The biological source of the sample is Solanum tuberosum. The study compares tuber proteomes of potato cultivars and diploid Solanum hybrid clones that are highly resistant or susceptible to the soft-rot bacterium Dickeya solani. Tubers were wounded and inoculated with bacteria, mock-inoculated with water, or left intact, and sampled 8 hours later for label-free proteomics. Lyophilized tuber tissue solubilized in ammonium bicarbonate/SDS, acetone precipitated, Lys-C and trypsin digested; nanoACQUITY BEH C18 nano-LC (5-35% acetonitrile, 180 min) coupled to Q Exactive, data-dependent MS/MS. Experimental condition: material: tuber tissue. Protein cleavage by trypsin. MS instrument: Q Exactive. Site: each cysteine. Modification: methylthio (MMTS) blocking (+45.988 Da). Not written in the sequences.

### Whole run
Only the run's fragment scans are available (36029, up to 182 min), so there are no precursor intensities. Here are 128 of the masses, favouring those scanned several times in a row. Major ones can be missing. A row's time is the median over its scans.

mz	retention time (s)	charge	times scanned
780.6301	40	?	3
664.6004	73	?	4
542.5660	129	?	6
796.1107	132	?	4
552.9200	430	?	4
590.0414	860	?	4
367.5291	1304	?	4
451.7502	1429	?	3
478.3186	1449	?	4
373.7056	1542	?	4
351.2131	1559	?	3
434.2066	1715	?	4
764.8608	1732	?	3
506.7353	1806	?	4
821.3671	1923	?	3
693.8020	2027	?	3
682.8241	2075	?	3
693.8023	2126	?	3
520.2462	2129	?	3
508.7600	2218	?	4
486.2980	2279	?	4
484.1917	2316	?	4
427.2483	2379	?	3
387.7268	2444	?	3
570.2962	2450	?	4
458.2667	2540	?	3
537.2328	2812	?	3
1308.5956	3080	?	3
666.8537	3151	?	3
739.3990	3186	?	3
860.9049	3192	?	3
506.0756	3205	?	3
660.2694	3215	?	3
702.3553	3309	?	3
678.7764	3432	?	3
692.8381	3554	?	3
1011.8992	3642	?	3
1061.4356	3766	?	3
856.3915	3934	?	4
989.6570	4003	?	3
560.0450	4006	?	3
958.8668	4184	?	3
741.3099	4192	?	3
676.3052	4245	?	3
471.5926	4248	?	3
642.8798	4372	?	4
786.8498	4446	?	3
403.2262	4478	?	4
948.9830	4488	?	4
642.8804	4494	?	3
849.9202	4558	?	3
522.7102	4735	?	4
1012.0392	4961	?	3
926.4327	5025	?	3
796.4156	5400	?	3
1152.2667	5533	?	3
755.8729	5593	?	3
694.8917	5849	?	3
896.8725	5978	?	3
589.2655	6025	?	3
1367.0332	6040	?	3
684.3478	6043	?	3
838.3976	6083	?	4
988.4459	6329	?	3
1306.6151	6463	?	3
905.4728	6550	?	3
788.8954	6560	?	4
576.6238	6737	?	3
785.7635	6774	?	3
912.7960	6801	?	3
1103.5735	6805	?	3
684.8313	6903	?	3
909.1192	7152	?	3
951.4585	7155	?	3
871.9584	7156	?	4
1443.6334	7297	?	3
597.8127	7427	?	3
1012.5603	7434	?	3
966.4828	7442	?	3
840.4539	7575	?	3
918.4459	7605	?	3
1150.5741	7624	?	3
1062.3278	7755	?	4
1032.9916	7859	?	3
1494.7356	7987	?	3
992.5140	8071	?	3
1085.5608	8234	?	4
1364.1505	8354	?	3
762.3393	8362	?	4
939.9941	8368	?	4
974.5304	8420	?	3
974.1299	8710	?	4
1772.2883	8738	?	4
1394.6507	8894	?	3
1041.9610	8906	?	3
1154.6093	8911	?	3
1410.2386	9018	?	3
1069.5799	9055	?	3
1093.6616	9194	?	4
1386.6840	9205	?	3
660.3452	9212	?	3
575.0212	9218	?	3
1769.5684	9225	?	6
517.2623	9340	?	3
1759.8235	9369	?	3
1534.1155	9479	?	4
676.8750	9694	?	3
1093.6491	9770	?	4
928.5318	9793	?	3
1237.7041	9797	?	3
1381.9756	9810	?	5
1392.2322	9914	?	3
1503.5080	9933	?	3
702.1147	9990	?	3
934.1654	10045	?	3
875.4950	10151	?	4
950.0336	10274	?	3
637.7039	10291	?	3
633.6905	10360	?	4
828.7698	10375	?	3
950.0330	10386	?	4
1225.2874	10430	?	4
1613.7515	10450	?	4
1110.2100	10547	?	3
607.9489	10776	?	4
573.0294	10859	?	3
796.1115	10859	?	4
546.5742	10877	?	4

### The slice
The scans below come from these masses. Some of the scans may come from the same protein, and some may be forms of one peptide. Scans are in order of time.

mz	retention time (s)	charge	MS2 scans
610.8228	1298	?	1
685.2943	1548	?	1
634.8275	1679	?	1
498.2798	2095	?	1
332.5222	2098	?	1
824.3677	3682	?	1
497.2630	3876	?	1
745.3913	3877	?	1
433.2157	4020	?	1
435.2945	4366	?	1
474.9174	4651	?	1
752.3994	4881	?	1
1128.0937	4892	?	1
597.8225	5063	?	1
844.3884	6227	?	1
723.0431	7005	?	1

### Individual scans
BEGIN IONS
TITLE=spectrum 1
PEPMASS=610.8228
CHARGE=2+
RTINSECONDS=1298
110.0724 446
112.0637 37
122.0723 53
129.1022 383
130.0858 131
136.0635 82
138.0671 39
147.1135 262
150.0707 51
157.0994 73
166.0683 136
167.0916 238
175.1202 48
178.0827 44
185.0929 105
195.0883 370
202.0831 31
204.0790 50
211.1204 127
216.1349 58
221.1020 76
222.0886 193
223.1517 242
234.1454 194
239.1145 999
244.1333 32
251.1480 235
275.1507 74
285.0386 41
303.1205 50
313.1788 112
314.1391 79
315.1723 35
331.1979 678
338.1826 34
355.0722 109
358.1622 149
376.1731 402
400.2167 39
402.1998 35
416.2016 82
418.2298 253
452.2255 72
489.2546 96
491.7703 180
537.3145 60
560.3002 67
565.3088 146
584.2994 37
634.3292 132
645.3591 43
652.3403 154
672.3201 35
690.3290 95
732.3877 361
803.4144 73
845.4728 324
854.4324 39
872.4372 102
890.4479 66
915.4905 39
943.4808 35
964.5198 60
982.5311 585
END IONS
Possible peptides:
1. THHISNISPSK [0.99]
From: Sn-2 protein (LOC102584942, M0ZQZ3)
Fragment ions:
239.11,b2
331.20,y3
982.53,y9
110.07,imm(H)
376.17,b3
129.10,y1-H2O
732.39,y7
845.47,y8
147.11,y1
418.23,y4
251.15,int. HI
234.15,y2
491.77,y9++
358.16,b3-H2O
130.09,y1-NH3
211.12,a2
185.09,int. SP
872.44,b8-H2O
489.25,b4
690.33,b6
221.10,b2-H2O
803.41,b7
452.23,int. HISN
560.30,y10++
890.45,b8
964.52,y9-H2O
216.13,y2-H2O
645.36,y6
400.22,y4-H2O
402.20,int. SNIS
672.32,b6-H2O
338.18,int. HIS
202.08,int. SN

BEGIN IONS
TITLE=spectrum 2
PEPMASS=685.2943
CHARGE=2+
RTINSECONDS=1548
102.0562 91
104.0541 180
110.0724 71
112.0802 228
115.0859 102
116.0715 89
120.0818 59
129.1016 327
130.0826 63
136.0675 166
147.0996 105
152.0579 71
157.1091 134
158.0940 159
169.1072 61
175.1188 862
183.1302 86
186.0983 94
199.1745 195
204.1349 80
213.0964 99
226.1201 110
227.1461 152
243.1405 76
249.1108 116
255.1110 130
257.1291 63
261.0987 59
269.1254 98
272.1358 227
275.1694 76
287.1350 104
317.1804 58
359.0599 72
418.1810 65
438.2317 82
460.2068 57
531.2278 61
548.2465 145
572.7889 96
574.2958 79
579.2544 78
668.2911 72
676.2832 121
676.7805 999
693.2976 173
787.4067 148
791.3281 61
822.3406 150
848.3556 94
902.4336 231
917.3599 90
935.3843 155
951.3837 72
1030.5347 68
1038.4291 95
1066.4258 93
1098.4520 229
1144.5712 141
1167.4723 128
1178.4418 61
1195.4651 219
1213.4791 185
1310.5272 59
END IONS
Possible peptides:
1. RDFEENGSMER [0.99]
From: Vacuolar proton pump subunit B (KY290_015553, A0ABQ7VVI8)
Fragment ions:
676.78,prec-NH3++
175.12,y1
1098.45,y9
272.14,b2
1195.47,b10
1213.48,y10
104.05,imm(M)
693.30,y6
158.09,y1-NH3
935.38,b8
822.34,y7
548.25,b4
157.11,y1-H2O
255.11,b2-NH3
1167.47,a10
676.28,prec-H2O++
287.14,y2-NH3
1038.43,a9
848.36,b7
1066.43,b9
102.06,imm(E)
579.25,y5
951.38,y8
791.33,b6
1178.44,b10-NH3
120.08,imm(F)
Likely also present: IINKDNVQEAAR [z=2] - y5 574.30, y7 787.41, y8 902.43, y10 1144.57

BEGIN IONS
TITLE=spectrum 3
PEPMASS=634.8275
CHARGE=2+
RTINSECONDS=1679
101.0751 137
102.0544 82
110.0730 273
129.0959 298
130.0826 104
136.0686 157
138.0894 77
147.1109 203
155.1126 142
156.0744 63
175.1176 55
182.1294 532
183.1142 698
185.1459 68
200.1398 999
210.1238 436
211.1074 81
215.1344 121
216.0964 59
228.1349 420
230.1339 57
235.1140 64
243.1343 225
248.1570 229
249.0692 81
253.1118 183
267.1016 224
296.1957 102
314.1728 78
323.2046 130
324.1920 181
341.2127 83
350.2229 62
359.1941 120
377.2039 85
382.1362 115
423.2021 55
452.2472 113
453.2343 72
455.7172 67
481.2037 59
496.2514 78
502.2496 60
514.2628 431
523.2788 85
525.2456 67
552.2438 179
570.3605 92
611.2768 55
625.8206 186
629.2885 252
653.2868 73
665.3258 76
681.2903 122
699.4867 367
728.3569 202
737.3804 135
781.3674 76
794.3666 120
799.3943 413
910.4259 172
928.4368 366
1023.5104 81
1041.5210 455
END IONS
Possible peptides:
1. QVIEAVDHETK [0.99]
From: Sn-2 protein (LOC102584942, M0ZQZ3)
Fragment ions:
200.14,a2
1041.52,y9
210.12,b2-H2O
514.26,y4
228.13,b2
799.39,y7
928.44,y8
110.07,imm(H)
629.29,y5
248.16,y2
243.13,int. IE
147.11,y1
728.36,y6
625.82,prec-H2O++
324.19,b3-NH3
910.43,y8-H2O
737.38,b7-H2O
323.20,b3-H2O
359.19,y3-H2O
382.14,int. DHE
452.25,b4-H2O
377.20,y3
102.05,imm(E)
1023.51,y9-H2O
211.11,b2-NH3
314.17,int. IEA
496.25,y4-H2O
453.23,b4-NH3
455.72,y8-H2O++
502.25,b9-H2O++
481.20,int. VDHE
611.28,y5-H2O

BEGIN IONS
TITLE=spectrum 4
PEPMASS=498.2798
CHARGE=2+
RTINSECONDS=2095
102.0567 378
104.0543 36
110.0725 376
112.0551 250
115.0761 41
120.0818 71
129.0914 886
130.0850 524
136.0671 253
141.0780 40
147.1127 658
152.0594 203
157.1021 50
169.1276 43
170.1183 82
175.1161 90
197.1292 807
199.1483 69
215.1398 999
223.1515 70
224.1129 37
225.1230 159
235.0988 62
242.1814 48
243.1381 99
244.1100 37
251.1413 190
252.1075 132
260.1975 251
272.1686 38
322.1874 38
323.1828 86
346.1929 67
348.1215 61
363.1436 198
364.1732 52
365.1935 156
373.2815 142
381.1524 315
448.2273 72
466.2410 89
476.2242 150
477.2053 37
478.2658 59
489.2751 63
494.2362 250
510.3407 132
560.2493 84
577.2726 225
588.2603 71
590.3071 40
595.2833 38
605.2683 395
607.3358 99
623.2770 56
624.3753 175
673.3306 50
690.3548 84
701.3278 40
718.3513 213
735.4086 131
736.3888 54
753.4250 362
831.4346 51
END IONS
Possible peptides:
1. EIENHLLK [0.99]
From: Sn-2 protein (LOC102584942, M0ZQZ3)
Fragment ions:
215.14,a2
147.11,y1
130.09,y1-NH3
605.27,b5-H2O
102.06,a1
110.07,imm(H)
753.43,y6
381.15,int. ENH
260.20,y2
494.24,int. IENH
718.35,b6-H2O
363.14,int. ENH-H2O
225.12,b2-H2O
365.19,int. NHL
373.28,y3
252.11,int. NH
510.34,y4
735.41,y6-H2O
489.28,prec-H2O++
623.28,b5
831.43,b7-H2O
595.28,a5
224.11,int. NH-CO

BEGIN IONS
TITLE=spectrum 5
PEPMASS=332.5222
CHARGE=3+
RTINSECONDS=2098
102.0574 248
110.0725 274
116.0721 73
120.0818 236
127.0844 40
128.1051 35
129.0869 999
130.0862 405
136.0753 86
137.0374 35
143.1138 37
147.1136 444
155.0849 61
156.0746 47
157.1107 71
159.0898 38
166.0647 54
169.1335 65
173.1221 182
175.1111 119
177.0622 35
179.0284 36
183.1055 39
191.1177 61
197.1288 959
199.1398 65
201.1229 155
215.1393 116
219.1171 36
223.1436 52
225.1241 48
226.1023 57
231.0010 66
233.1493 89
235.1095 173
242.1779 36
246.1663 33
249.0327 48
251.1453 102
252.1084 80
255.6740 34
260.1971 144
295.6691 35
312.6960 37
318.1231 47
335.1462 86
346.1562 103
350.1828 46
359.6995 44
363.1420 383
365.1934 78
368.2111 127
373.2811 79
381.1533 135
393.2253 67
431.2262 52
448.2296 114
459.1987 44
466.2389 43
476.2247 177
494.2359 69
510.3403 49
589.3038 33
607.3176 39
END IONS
Same neutral mass as scan 4, in a different charge state and at about the same time. Recurring here: that scan's y1, y2, y3 and y4.
Possible peptides:
1. EIENHLLK [0.99]
From: Sn-2 protein (LOC102584942, M0ZQZ3)
Fragment ions:
147.11,y1
130.09,y1-NH3
363.14,int. ENH-H2O
110.07,imm(H)
260.20,y2
381.15,int. ENH
368.21,y6-H2O++
215.14,a2
373.28,y3
365.19,int. NHL
494.24,int. IENH
510.34,y4
225.12,b2-H2O
312.70,y5++
255.67,y4++

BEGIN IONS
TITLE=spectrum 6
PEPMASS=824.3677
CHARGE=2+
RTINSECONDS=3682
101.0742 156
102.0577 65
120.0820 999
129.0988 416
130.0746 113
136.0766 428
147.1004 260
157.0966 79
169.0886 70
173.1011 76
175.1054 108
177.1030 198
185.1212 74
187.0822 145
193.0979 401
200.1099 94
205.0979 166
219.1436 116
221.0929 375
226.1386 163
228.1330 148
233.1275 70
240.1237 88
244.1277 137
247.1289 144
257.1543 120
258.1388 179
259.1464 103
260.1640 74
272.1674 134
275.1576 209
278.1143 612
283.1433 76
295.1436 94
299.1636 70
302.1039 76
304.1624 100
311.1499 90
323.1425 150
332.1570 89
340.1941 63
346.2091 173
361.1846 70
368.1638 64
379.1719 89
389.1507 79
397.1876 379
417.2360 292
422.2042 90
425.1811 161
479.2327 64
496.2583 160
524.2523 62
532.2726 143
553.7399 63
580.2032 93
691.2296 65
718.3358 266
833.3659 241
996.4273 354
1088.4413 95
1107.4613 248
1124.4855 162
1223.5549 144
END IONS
Possible peptides:
1. GYGFVQYDGEDAAQK [0.99]
From: Polyadenylate-binding protein (LOC102585145, M1CF88)
Fragment ions:
120.08,imm(F)
278.11,b3
136.08,imm(Y)
193.10,a2
397.19,a4
221.09,b2
996.43,y9
718.34,y7
1107.46,y10-NH3
833.37,y8
177.10,int. GF-CO
346.21,y3
205.10,int. GF
1124.49,y10
425.18,b4
496.26,a5
228.13,int. VQ
1223.55,y11
532.27,y5
368.16,int. YGF
553.74,y10-H2O++
524.25,b5

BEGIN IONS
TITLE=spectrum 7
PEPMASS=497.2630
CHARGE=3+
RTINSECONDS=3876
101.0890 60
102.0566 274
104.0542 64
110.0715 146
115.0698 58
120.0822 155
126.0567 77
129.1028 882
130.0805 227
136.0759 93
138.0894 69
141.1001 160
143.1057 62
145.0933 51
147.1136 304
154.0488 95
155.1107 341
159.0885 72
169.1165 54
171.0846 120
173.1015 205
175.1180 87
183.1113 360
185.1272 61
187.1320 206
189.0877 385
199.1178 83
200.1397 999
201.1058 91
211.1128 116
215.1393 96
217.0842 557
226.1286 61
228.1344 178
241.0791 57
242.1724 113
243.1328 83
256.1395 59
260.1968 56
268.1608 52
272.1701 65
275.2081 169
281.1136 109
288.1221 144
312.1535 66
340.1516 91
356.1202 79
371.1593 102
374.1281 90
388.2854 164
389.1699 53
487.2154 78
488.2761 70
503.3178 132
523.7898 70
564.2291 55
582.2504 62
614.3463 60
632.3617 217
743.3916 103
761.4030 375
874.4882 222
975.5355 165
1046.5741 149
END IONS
Possible peptides:
1. NLSEATLEEDLKK [0.99]
From: Polyadenylate-binding protein (LOC102585145, M1CF88)
Fragment ions:
200.14,a2
129.10,y1-H2O
761.40,y6
147.11,y1
102.06,imm(E)
874.49,y7
632.36,y5
228.13,b2
275.21,y2
975.54,y8
1046.57,y9
503.32,y4
743.39,y6-H2O
523.79,y9++
488.28,y8++
614.35,y5-H2O
389.17,int. SEAT

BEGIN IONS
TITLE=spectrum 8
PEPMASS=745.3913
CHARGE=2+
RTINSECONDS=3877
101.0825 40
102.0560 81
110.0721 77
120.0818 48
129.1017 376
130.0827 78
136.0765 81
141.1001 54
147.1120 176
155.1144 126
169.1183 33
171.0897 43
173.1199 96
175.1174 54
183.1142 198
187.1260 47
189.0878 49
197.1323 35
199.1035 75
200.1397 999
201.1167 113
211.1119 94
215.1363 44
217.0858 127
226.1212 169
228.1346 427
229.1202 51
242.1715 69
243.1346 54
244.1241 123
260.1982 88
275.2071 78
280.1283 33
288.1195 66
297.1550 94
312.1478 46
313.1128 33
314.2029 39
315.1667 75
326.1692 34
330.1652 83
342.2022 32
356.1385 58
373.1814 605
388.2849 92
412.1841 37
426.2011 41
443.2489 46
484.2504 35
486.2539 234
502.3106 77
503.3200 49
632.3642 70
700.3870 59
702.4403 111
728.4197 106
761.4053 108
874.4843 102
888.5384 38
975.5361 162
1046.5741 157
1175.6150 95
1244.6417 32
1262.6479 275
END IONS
The same neutral mass as scan 7, at another charge and at about the same time. The peaks in common include scan 7's y1, y2, y4, y5, y6, y7, y8 and y9.
Possible peptides:
1. NLSEATLEEDLKK [0.99]
From: Polyadenylate-binding protein (LOC102585145, M1CF88)
Fragment ions:
200.14,a2
228.13,b2
129.10,y1-H2O
1262.65,y11
486.25,int. EDLK
147.11,y1
975.54,y8
1046.57,y9
761.41,y6
874.48,y7
1175.62,y10
297.16,b3-H2O
330.17,int. LSE
102.06,imm(E)
275.21,y2
315.17,b3
632.36,y5
288.12,int. SEA
243.13,int. LE
229.12,int. DL
503.32,y4
426.20,b4-H2O
1244.64,y11-H2O

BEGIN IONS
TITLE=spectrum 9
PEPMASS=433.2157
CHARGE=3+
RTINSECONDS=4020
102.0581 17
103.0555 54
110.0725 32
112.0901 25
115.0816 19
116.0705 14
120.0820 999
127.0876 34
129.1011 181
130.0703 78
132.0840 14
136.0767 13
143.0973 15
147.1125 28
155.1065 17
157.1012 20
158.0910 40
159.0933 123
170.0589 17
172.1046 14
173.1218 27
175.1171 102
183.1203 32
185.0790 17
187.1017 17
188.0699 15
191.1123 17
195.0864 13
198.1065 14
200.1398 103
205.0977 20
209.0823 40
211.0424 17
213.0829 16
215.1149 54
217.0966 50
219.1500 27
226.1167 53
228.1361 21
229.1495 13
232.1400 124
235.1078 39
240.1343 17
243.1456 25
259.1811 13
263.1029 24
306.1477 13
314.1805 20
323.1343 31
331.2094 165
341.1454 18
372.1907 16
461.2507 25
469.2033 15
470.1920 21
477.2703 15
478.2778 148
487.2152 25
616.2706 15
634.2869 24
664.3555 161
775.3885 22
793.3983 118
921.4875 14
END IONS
Possible peptides:
1. FDNKEWFVGR [0.99]
From: Polyadenylate-binding protein (LOC102585145, M1CF88)
Fragment ions:
120.08,imm(F)
331.21,y3
664.36,y5
478.28,y4
232.14,y2
159.09,imm(W)
793.40,y6
175.12,y1
215.11,y2-NH3
158.09,y1-NH3
235.11,a2
243.15,int. NK
461.25,y7++
487.22,int. DNKE
634.29,b5
263.10,b2
775.39,y6-H2O
314.18,y3-NH3
372.19,int. NKE
616.27,b5-H2O
921.49,y7

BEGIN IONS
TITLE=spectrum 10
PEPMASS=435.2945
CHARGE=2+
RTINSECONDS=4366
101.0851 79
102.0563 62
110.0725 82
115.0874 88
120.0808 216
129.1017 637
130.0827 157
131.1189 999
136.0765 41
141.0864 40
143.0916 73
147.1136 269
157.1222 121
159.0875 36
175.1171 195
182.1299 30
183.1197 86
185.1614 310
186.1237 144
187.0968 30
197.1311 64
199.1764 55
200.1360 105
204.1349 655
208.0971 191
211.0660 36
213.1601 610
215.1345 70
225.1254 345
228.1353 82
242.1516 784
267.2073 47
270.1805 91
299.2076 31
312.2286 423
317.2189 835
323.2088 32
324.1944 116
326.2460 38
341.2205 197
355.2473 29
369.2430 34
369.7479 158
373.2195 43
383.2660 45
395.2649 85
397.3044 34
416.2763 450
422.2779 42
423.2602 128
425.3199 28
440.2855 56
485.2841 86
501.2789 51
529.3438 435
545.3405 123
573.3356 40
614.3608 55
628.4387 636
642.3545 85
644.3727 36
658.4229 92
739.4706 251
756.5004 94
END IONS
Possible peptides:
1. LQVLVLGK [0.99]
From: ADP,ATP carrier protein, mitochondrial (ANT, P25083)
Fragment ions:
317.22,y3
242.15,b2
204.13,y2
129.10,y1-H2O
628.44,y6
312.23,int. VLV
225.13,b2-NH3
147.11,y1
739.47,y7-NH3
341.22,b3
186.12,y2-H2O
324.19,b3-NH3
200.14,y4-NH3++
756.50,y7
270.18,int. VLG
440.29,int. QVLV
383.27,int. LVLG
326.25,int. LVL
323.21,b3-H2O
299.21,y3-H2O

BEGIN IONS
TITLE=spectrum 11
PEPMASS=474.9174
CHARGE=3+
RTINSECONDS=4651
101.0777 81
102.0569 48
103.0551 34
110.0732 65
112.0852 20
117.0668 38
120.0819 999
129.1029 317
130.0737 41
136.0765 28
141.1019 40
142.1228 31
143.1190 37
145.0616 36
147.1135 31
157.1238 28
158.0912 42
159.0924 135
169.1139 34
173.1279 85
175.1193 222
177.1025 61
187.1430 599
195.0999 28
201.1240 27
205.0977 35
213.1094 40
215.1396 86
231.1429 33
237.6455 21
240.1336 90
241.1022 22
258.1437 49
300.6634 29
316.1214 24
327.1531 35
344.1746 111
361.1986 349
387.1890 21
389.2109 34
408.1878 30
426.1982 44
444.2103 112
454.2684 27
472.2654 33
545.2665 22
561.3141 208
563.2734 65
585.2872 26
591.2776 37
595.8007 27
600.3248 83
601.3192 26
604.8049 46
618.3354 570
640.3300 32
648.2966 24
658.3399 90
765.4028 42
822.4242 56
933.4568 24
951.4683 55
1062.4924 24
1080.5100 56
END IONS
Possible peptides:
1. TIKEEGFGSLWR [0.99]
From: ADP,ATP carrier protein, mitochondrial (ANT, P25083)
Fragment ions:
120.08,imm(F)
187.14,a2
618.34,y5
361.20,y2
175.12,y1
561.31,y4
159.09,imm(W)
444.21,int. KEEG
344.17,y2-NH3
658.34,b6
240.13,int. KE-H2O
215.14,b2
173.13,int. SL-CO
600.32,y5-H2O
177.10,int. GF-CO
822.42,y7
1080.51,y9
951.47,y8
258.14,int. KE
604.80,y10++
158.09,y1-NH3
765.40,y6
117.07,int. GS-CO
145.06,int. GS
205.10,int. GF
640.33,b6-H2O
300.66,y5-H2O++
595.80,y10-H2O++
201.12,int. SL
454.27,b4-H2O
601.32,b5
1062.49,y9-H2O
933.46,y8-H2O
237.65,y3++
387.19,int. KEE
112.09,imm(R-NH3)

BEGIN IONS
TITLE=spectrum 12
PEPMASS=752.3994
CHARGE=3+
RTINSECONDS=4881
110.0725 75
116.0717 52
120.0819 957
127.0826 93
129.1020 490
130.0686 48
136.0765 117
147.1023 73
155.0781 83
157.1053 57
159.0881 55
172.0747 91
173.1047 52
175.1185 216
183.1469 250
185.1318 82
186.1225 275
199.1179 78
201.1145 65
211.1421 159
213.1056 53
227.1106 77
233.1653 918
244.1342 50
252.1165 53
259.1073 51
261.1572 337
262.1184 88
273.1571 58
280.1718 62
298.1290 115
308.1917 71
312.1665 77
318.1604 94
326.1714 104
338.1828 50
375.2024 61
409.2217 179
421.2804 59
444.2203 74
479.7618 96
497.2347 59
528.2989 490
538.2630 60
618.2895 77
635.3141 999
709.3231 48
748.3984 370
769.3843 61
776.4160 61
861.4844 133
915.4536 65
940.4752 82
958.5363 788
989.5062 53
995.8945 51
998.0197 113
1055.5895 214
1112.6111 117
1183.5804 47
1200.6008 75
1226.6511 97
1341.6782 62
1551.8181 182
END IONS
Possible peptides:
1. IFNGSGKPIDNGPPILPEAYR [0.99]
From: Vacuolar proton pump subunit B (KY290_015553, A0ABQ7VVI8)
Fragment ions:
635.31,y5
120.08,imm(F)
233.17,a2
958.54,y8
528.30,y9++
748.40,y6
261.16,b2
186.12,int. GK
175.12,y1
1055.59,y9
1551.82,y14
409.22,y3
211.14,int. PI
861.48,y7
1112.61,y10
136.08,imm(Y)
998.02,y19++
326.17,int. PID
1226.65,y11
318.16,y5++
262.12,int. FN
618.29,y5-NH3
1200.60,b12
1341.68,y12
375.20,b3
776.42,y14++
538.26,y4
421.28,int. PPIL
497.23,int. PIDNG
273.16,int. SGK
989.51,y19-NH3++
338.18,y2
1183.58,b12-NH3

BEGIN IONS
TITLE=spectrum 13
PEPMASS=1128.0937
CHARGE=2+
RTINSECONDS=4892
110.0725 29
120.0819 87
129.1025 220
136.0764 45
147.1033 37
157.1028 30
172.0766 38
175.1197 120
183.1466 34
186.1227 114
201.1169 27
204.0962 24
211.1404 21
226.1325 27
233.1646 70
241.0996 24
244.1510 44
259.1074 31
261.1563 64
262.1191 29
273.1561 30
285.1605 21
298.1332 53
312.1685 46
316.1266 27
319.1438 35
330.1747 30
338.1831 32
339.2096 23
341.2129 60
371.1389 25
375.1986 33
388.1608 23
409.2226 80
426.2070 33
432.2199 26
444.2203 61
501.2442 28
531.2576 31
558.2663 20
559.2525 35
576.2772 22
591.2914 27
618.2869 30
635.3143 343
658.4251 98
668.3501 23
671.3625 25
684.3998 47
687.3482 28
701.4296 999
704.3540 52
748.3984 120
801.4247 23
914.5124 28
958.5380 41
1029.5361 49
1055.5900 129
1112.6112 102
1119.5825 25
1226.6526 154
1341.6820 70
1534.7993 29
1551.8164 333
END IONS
Same neutral mass as scan 12, in a different charge state and at about the same time. The peaks in common include that scan's y5, y6, y8, y9, y10, y11, y12 and y14.
Possible peptides:
1. IFNGSGKPIDNGPPILPEAYR [0.99]
From: Vacuolar proton pump subunit B (KY290_015553, A0ABQ7VVI8)
Fragment ions:
635.31,y5
1551.82,y14
1226.65,y11
1055.59,y9
175.12,y1
748.40,y6
186.12,int. GK
1112.61,y10
120.08,imm(F)
409.22,y3
233.16,a2
1341.68,y12
261.16,b2
1029.54,b10
136.08,imm(Y)
958.54,y8
559.25,b6-NH3
375.20,b3
338.18,y2
330.17,int. GSGK
273.16,int. SGK
618.29,y5-NH3
1534.80,y14-NH3
262.12,int. FN
914.51,b9
687.35,b7-NH3
501.24,b5-H2O
316.13,int. NGSG
432.22,b4
1119.58,prec-NH3++
801.42,b8
576.28,b6
558.27,b6-H2O

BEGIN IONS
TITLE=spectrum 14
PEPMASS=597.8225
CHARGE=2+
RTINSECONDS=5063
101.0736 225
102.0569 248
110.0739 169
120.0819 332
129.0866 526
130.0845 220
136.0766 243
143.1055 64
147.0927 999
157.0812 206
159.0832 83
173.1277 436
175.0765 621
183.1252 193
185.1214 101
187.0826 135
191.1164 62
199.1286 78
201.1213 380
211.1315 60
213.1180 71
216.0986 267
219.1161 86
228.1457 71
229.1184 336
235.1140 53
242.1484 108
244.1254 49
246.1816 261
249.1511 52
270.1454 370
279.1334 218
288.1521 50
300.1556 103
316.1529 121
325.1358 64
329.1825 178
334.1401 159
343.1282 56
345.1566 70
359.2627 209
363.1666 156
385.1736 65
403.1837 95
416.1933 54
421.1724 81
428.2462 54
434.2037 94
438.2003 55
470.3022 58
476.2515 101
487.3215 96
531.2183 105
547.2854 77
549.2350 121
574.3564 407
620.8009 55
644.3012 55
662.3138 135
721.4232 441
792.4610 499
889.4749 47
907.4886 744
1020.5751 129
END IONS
Possible peptides:
1. SSLDAFSQIVK [0.99]
From: ADP,ATP carrier protein, mitochondrial (ANT, P25083)
Fragment ions:
907.49,y8
792.46,y7
721.42,y6
574.36,y5
270.15,b3-H2O
120.08,imm(F)
246.18,y2
130.08,y1-NH3
359.26,y3
329.18,int. SQI
334.14,int. DAF
363.17,int. FSQ
1020.58,y9
316.15,int. SLD
300.16,int. LDA
476.25,int. FSQI
487.32,y4
403.18,b4
434.20,int. AFSQ
421.17,int. DAFS
345.16,int. FSQ-H2O
385.17,b4-H2O
470.30,y4-NH3
288.15,b3
889.47,y8-H2O

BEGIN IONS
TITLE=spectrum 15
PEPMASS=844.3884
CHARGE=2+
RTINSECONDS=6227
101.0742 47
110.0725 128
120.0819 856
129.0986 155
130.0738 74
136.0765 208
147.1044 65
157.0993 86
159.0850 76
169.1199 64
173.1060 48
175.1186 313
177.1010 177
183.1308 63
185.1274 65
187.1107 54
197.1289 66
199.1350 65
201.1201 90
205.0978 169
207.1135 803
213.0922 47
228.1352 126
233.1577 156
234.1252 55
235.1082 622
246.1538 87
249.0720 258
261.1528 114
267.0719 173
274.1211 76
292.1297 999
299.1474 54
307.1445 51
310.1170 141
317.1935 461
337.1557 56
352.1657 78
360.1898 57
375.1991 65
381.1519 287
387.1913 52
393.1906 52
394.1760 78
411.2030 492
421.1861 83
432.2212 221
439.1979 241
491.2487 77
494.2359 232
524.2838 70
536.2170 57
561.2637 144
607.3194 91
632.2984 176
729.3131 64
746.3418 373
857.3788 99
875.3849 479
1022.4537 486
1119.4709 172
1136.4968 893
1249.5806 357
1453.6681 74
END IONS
Possible peptides:
1. SFGFINFENAEDAAR [0.99]
From: Polyadenylate-binding protein (LOC102585145, M1CF88)
Fragment ions:
292.13,b3
1136.50,y10
120.08,imm(F)
207.11,a2
235.11,b2
411.20,a4
1022.45,y9
875.38,y8
317.19,y3
746.34,y7
1249.58,y11
175.12,y1
439.20,b4
432.22,y4
177.10,int. FG-CO
632.30,y6
1119.47,y10-NH3
205.10,int. FG
561.26,y5
228.14,int. IN
857.38,y8-H2O
246.15,y2
421.19,b4-H2O
352.17,int. FGF
274.12,b3-H2O
1453.67,y13
729.31,y7-NH3

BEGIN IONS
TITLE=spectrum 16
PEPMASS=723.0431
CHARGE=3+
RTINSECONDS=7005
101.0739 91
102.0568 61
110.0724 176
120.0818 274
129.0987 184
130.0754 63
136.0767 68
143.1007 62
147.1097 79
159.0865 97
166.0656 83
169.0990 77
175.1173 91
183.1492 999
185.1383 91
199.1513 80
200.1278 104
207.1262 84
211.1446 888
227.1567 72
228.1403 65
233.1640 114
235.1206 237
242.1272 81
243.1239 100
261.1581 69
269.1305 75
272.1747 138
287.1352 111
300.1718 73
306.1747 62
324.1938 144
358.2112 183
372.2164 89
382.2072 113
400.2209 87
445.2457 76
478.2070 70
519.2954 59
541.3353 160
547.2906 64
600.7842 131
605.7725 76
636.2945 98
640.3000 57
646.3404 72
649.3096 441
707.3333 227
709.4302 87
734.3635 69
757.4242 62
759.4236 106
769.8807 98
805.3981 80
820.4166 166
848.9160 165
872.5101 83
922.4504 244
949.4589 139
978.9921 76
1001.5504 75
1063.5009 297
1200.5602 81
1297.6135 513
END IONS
Possible peptides:
1. IPLFSAAGLPHNEIAAQICR [0.99]
From: Vacuolar proton pump subunit B (KY290_015553, A0ABQ7VVI8)
Fragment ions:
183.15,a2
211.14,b2
1297.61,y11
649.31,y11++
1063.50,y9
120.08,imm(F)
922.45,y17++
235.12,int. PH
707.33,y6
358.21,int. PLF
110.07,imm(H)
820.42,y7
848.92,y16++
949.46,y8
600.78,y10++
233.16,int. LF-CO
287.14,int. SAAG
769.88,y14++
636.29,y5
175.12,y1
1200.56,y10
805.40,y15++
445.25,int. PLFS
978.99,y18++
478.21,int. PHNE
734.36,y13++
261.16,int. LF
757.42,b8
640.30,y11-H2O++

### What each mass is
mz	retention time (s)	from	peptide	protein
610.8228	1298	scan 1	THHISNISPSK	Sn-2 protein (M0ZQZ3)
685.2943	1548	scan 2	RDFEENGSMER	Vacuolar proton pump subunit B (A0ABQ7VVI8)
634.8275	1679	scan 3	QVIEAVDHETK	Sn-2 protein (M0ZQZ3)
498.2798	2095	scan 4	EIENHLLK	Sn-2 protein (M0ZQZ3)
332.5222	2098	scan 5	EIENHLLK	Sn-2 protein (M0ZQZ3)
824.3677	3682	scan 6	GYGFVQYDGEDAAQK	Polyadenylate-binding protein (M1CF88)
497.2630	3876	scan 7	NLSEATLEEDLKK	Polyadenylate-binding protein (M1CF88)
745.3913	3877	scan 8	NLSEATLEEDLKK	Polyadenylate-binding protein (M1CF88)
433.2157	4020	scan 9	FDNKEWFVGR	Polyadenylate-binding protein (M1CF88)
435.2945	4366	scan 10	LQVLVLGK	ANT
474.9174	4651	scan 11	TIKEEGFGSLWR	ANT
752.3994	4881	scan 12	IFNGSGKPIDNGPPILPEAYR	Vacuolar proton pump subunit B (A0ABQ7VVI8)
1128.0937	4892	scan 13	IFNGSGKPIDNGPPILPEAYR	Vacuolar proton pump subunit B (A0ABQ7VVI8)
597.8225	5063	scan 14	SSLDAFSQIVK	ANT
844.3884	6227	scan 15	SFGFINFENAEDAAR	Polyadenylate-binding protein (M1CF88)
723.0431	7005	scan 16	IPLFSAAGLPHNEIAAQICR	Vacuolar proton pump subunit B (A0ABQ7VVI8)

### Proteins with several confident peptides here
- Scans 1, 3, 4 and 5: 3 peptides of Sn-2 protein (LOC102584942, M0ZQZ3). These scans cover residues 28-38, 71-81 and 139-146 of its 146 residues.
- Scans 2, 12, 13 and 16: 3 peptides of Vacuolar proton pump subunit B (KY290_015553, A0ABQ7VVI8). These scans cover residues 105-125, 163-182 and 224-234 of its 488 residues.
- Scans 6, 7, 8, 9 and 15: 4 peptides of Polyadenylate-binding protein (LOC102585145, M1CF88). These scans cover residues 150-164, 206-218, 241-255 and 265-274 of its 643 residues.
- Scans 10, 11 and 14: 3 peptides of ADP,ATP carrier protein, mitochondrial (ANT, P25083). These scans cover residues 140-151, 331-341 and 372-379 of its 386 residues.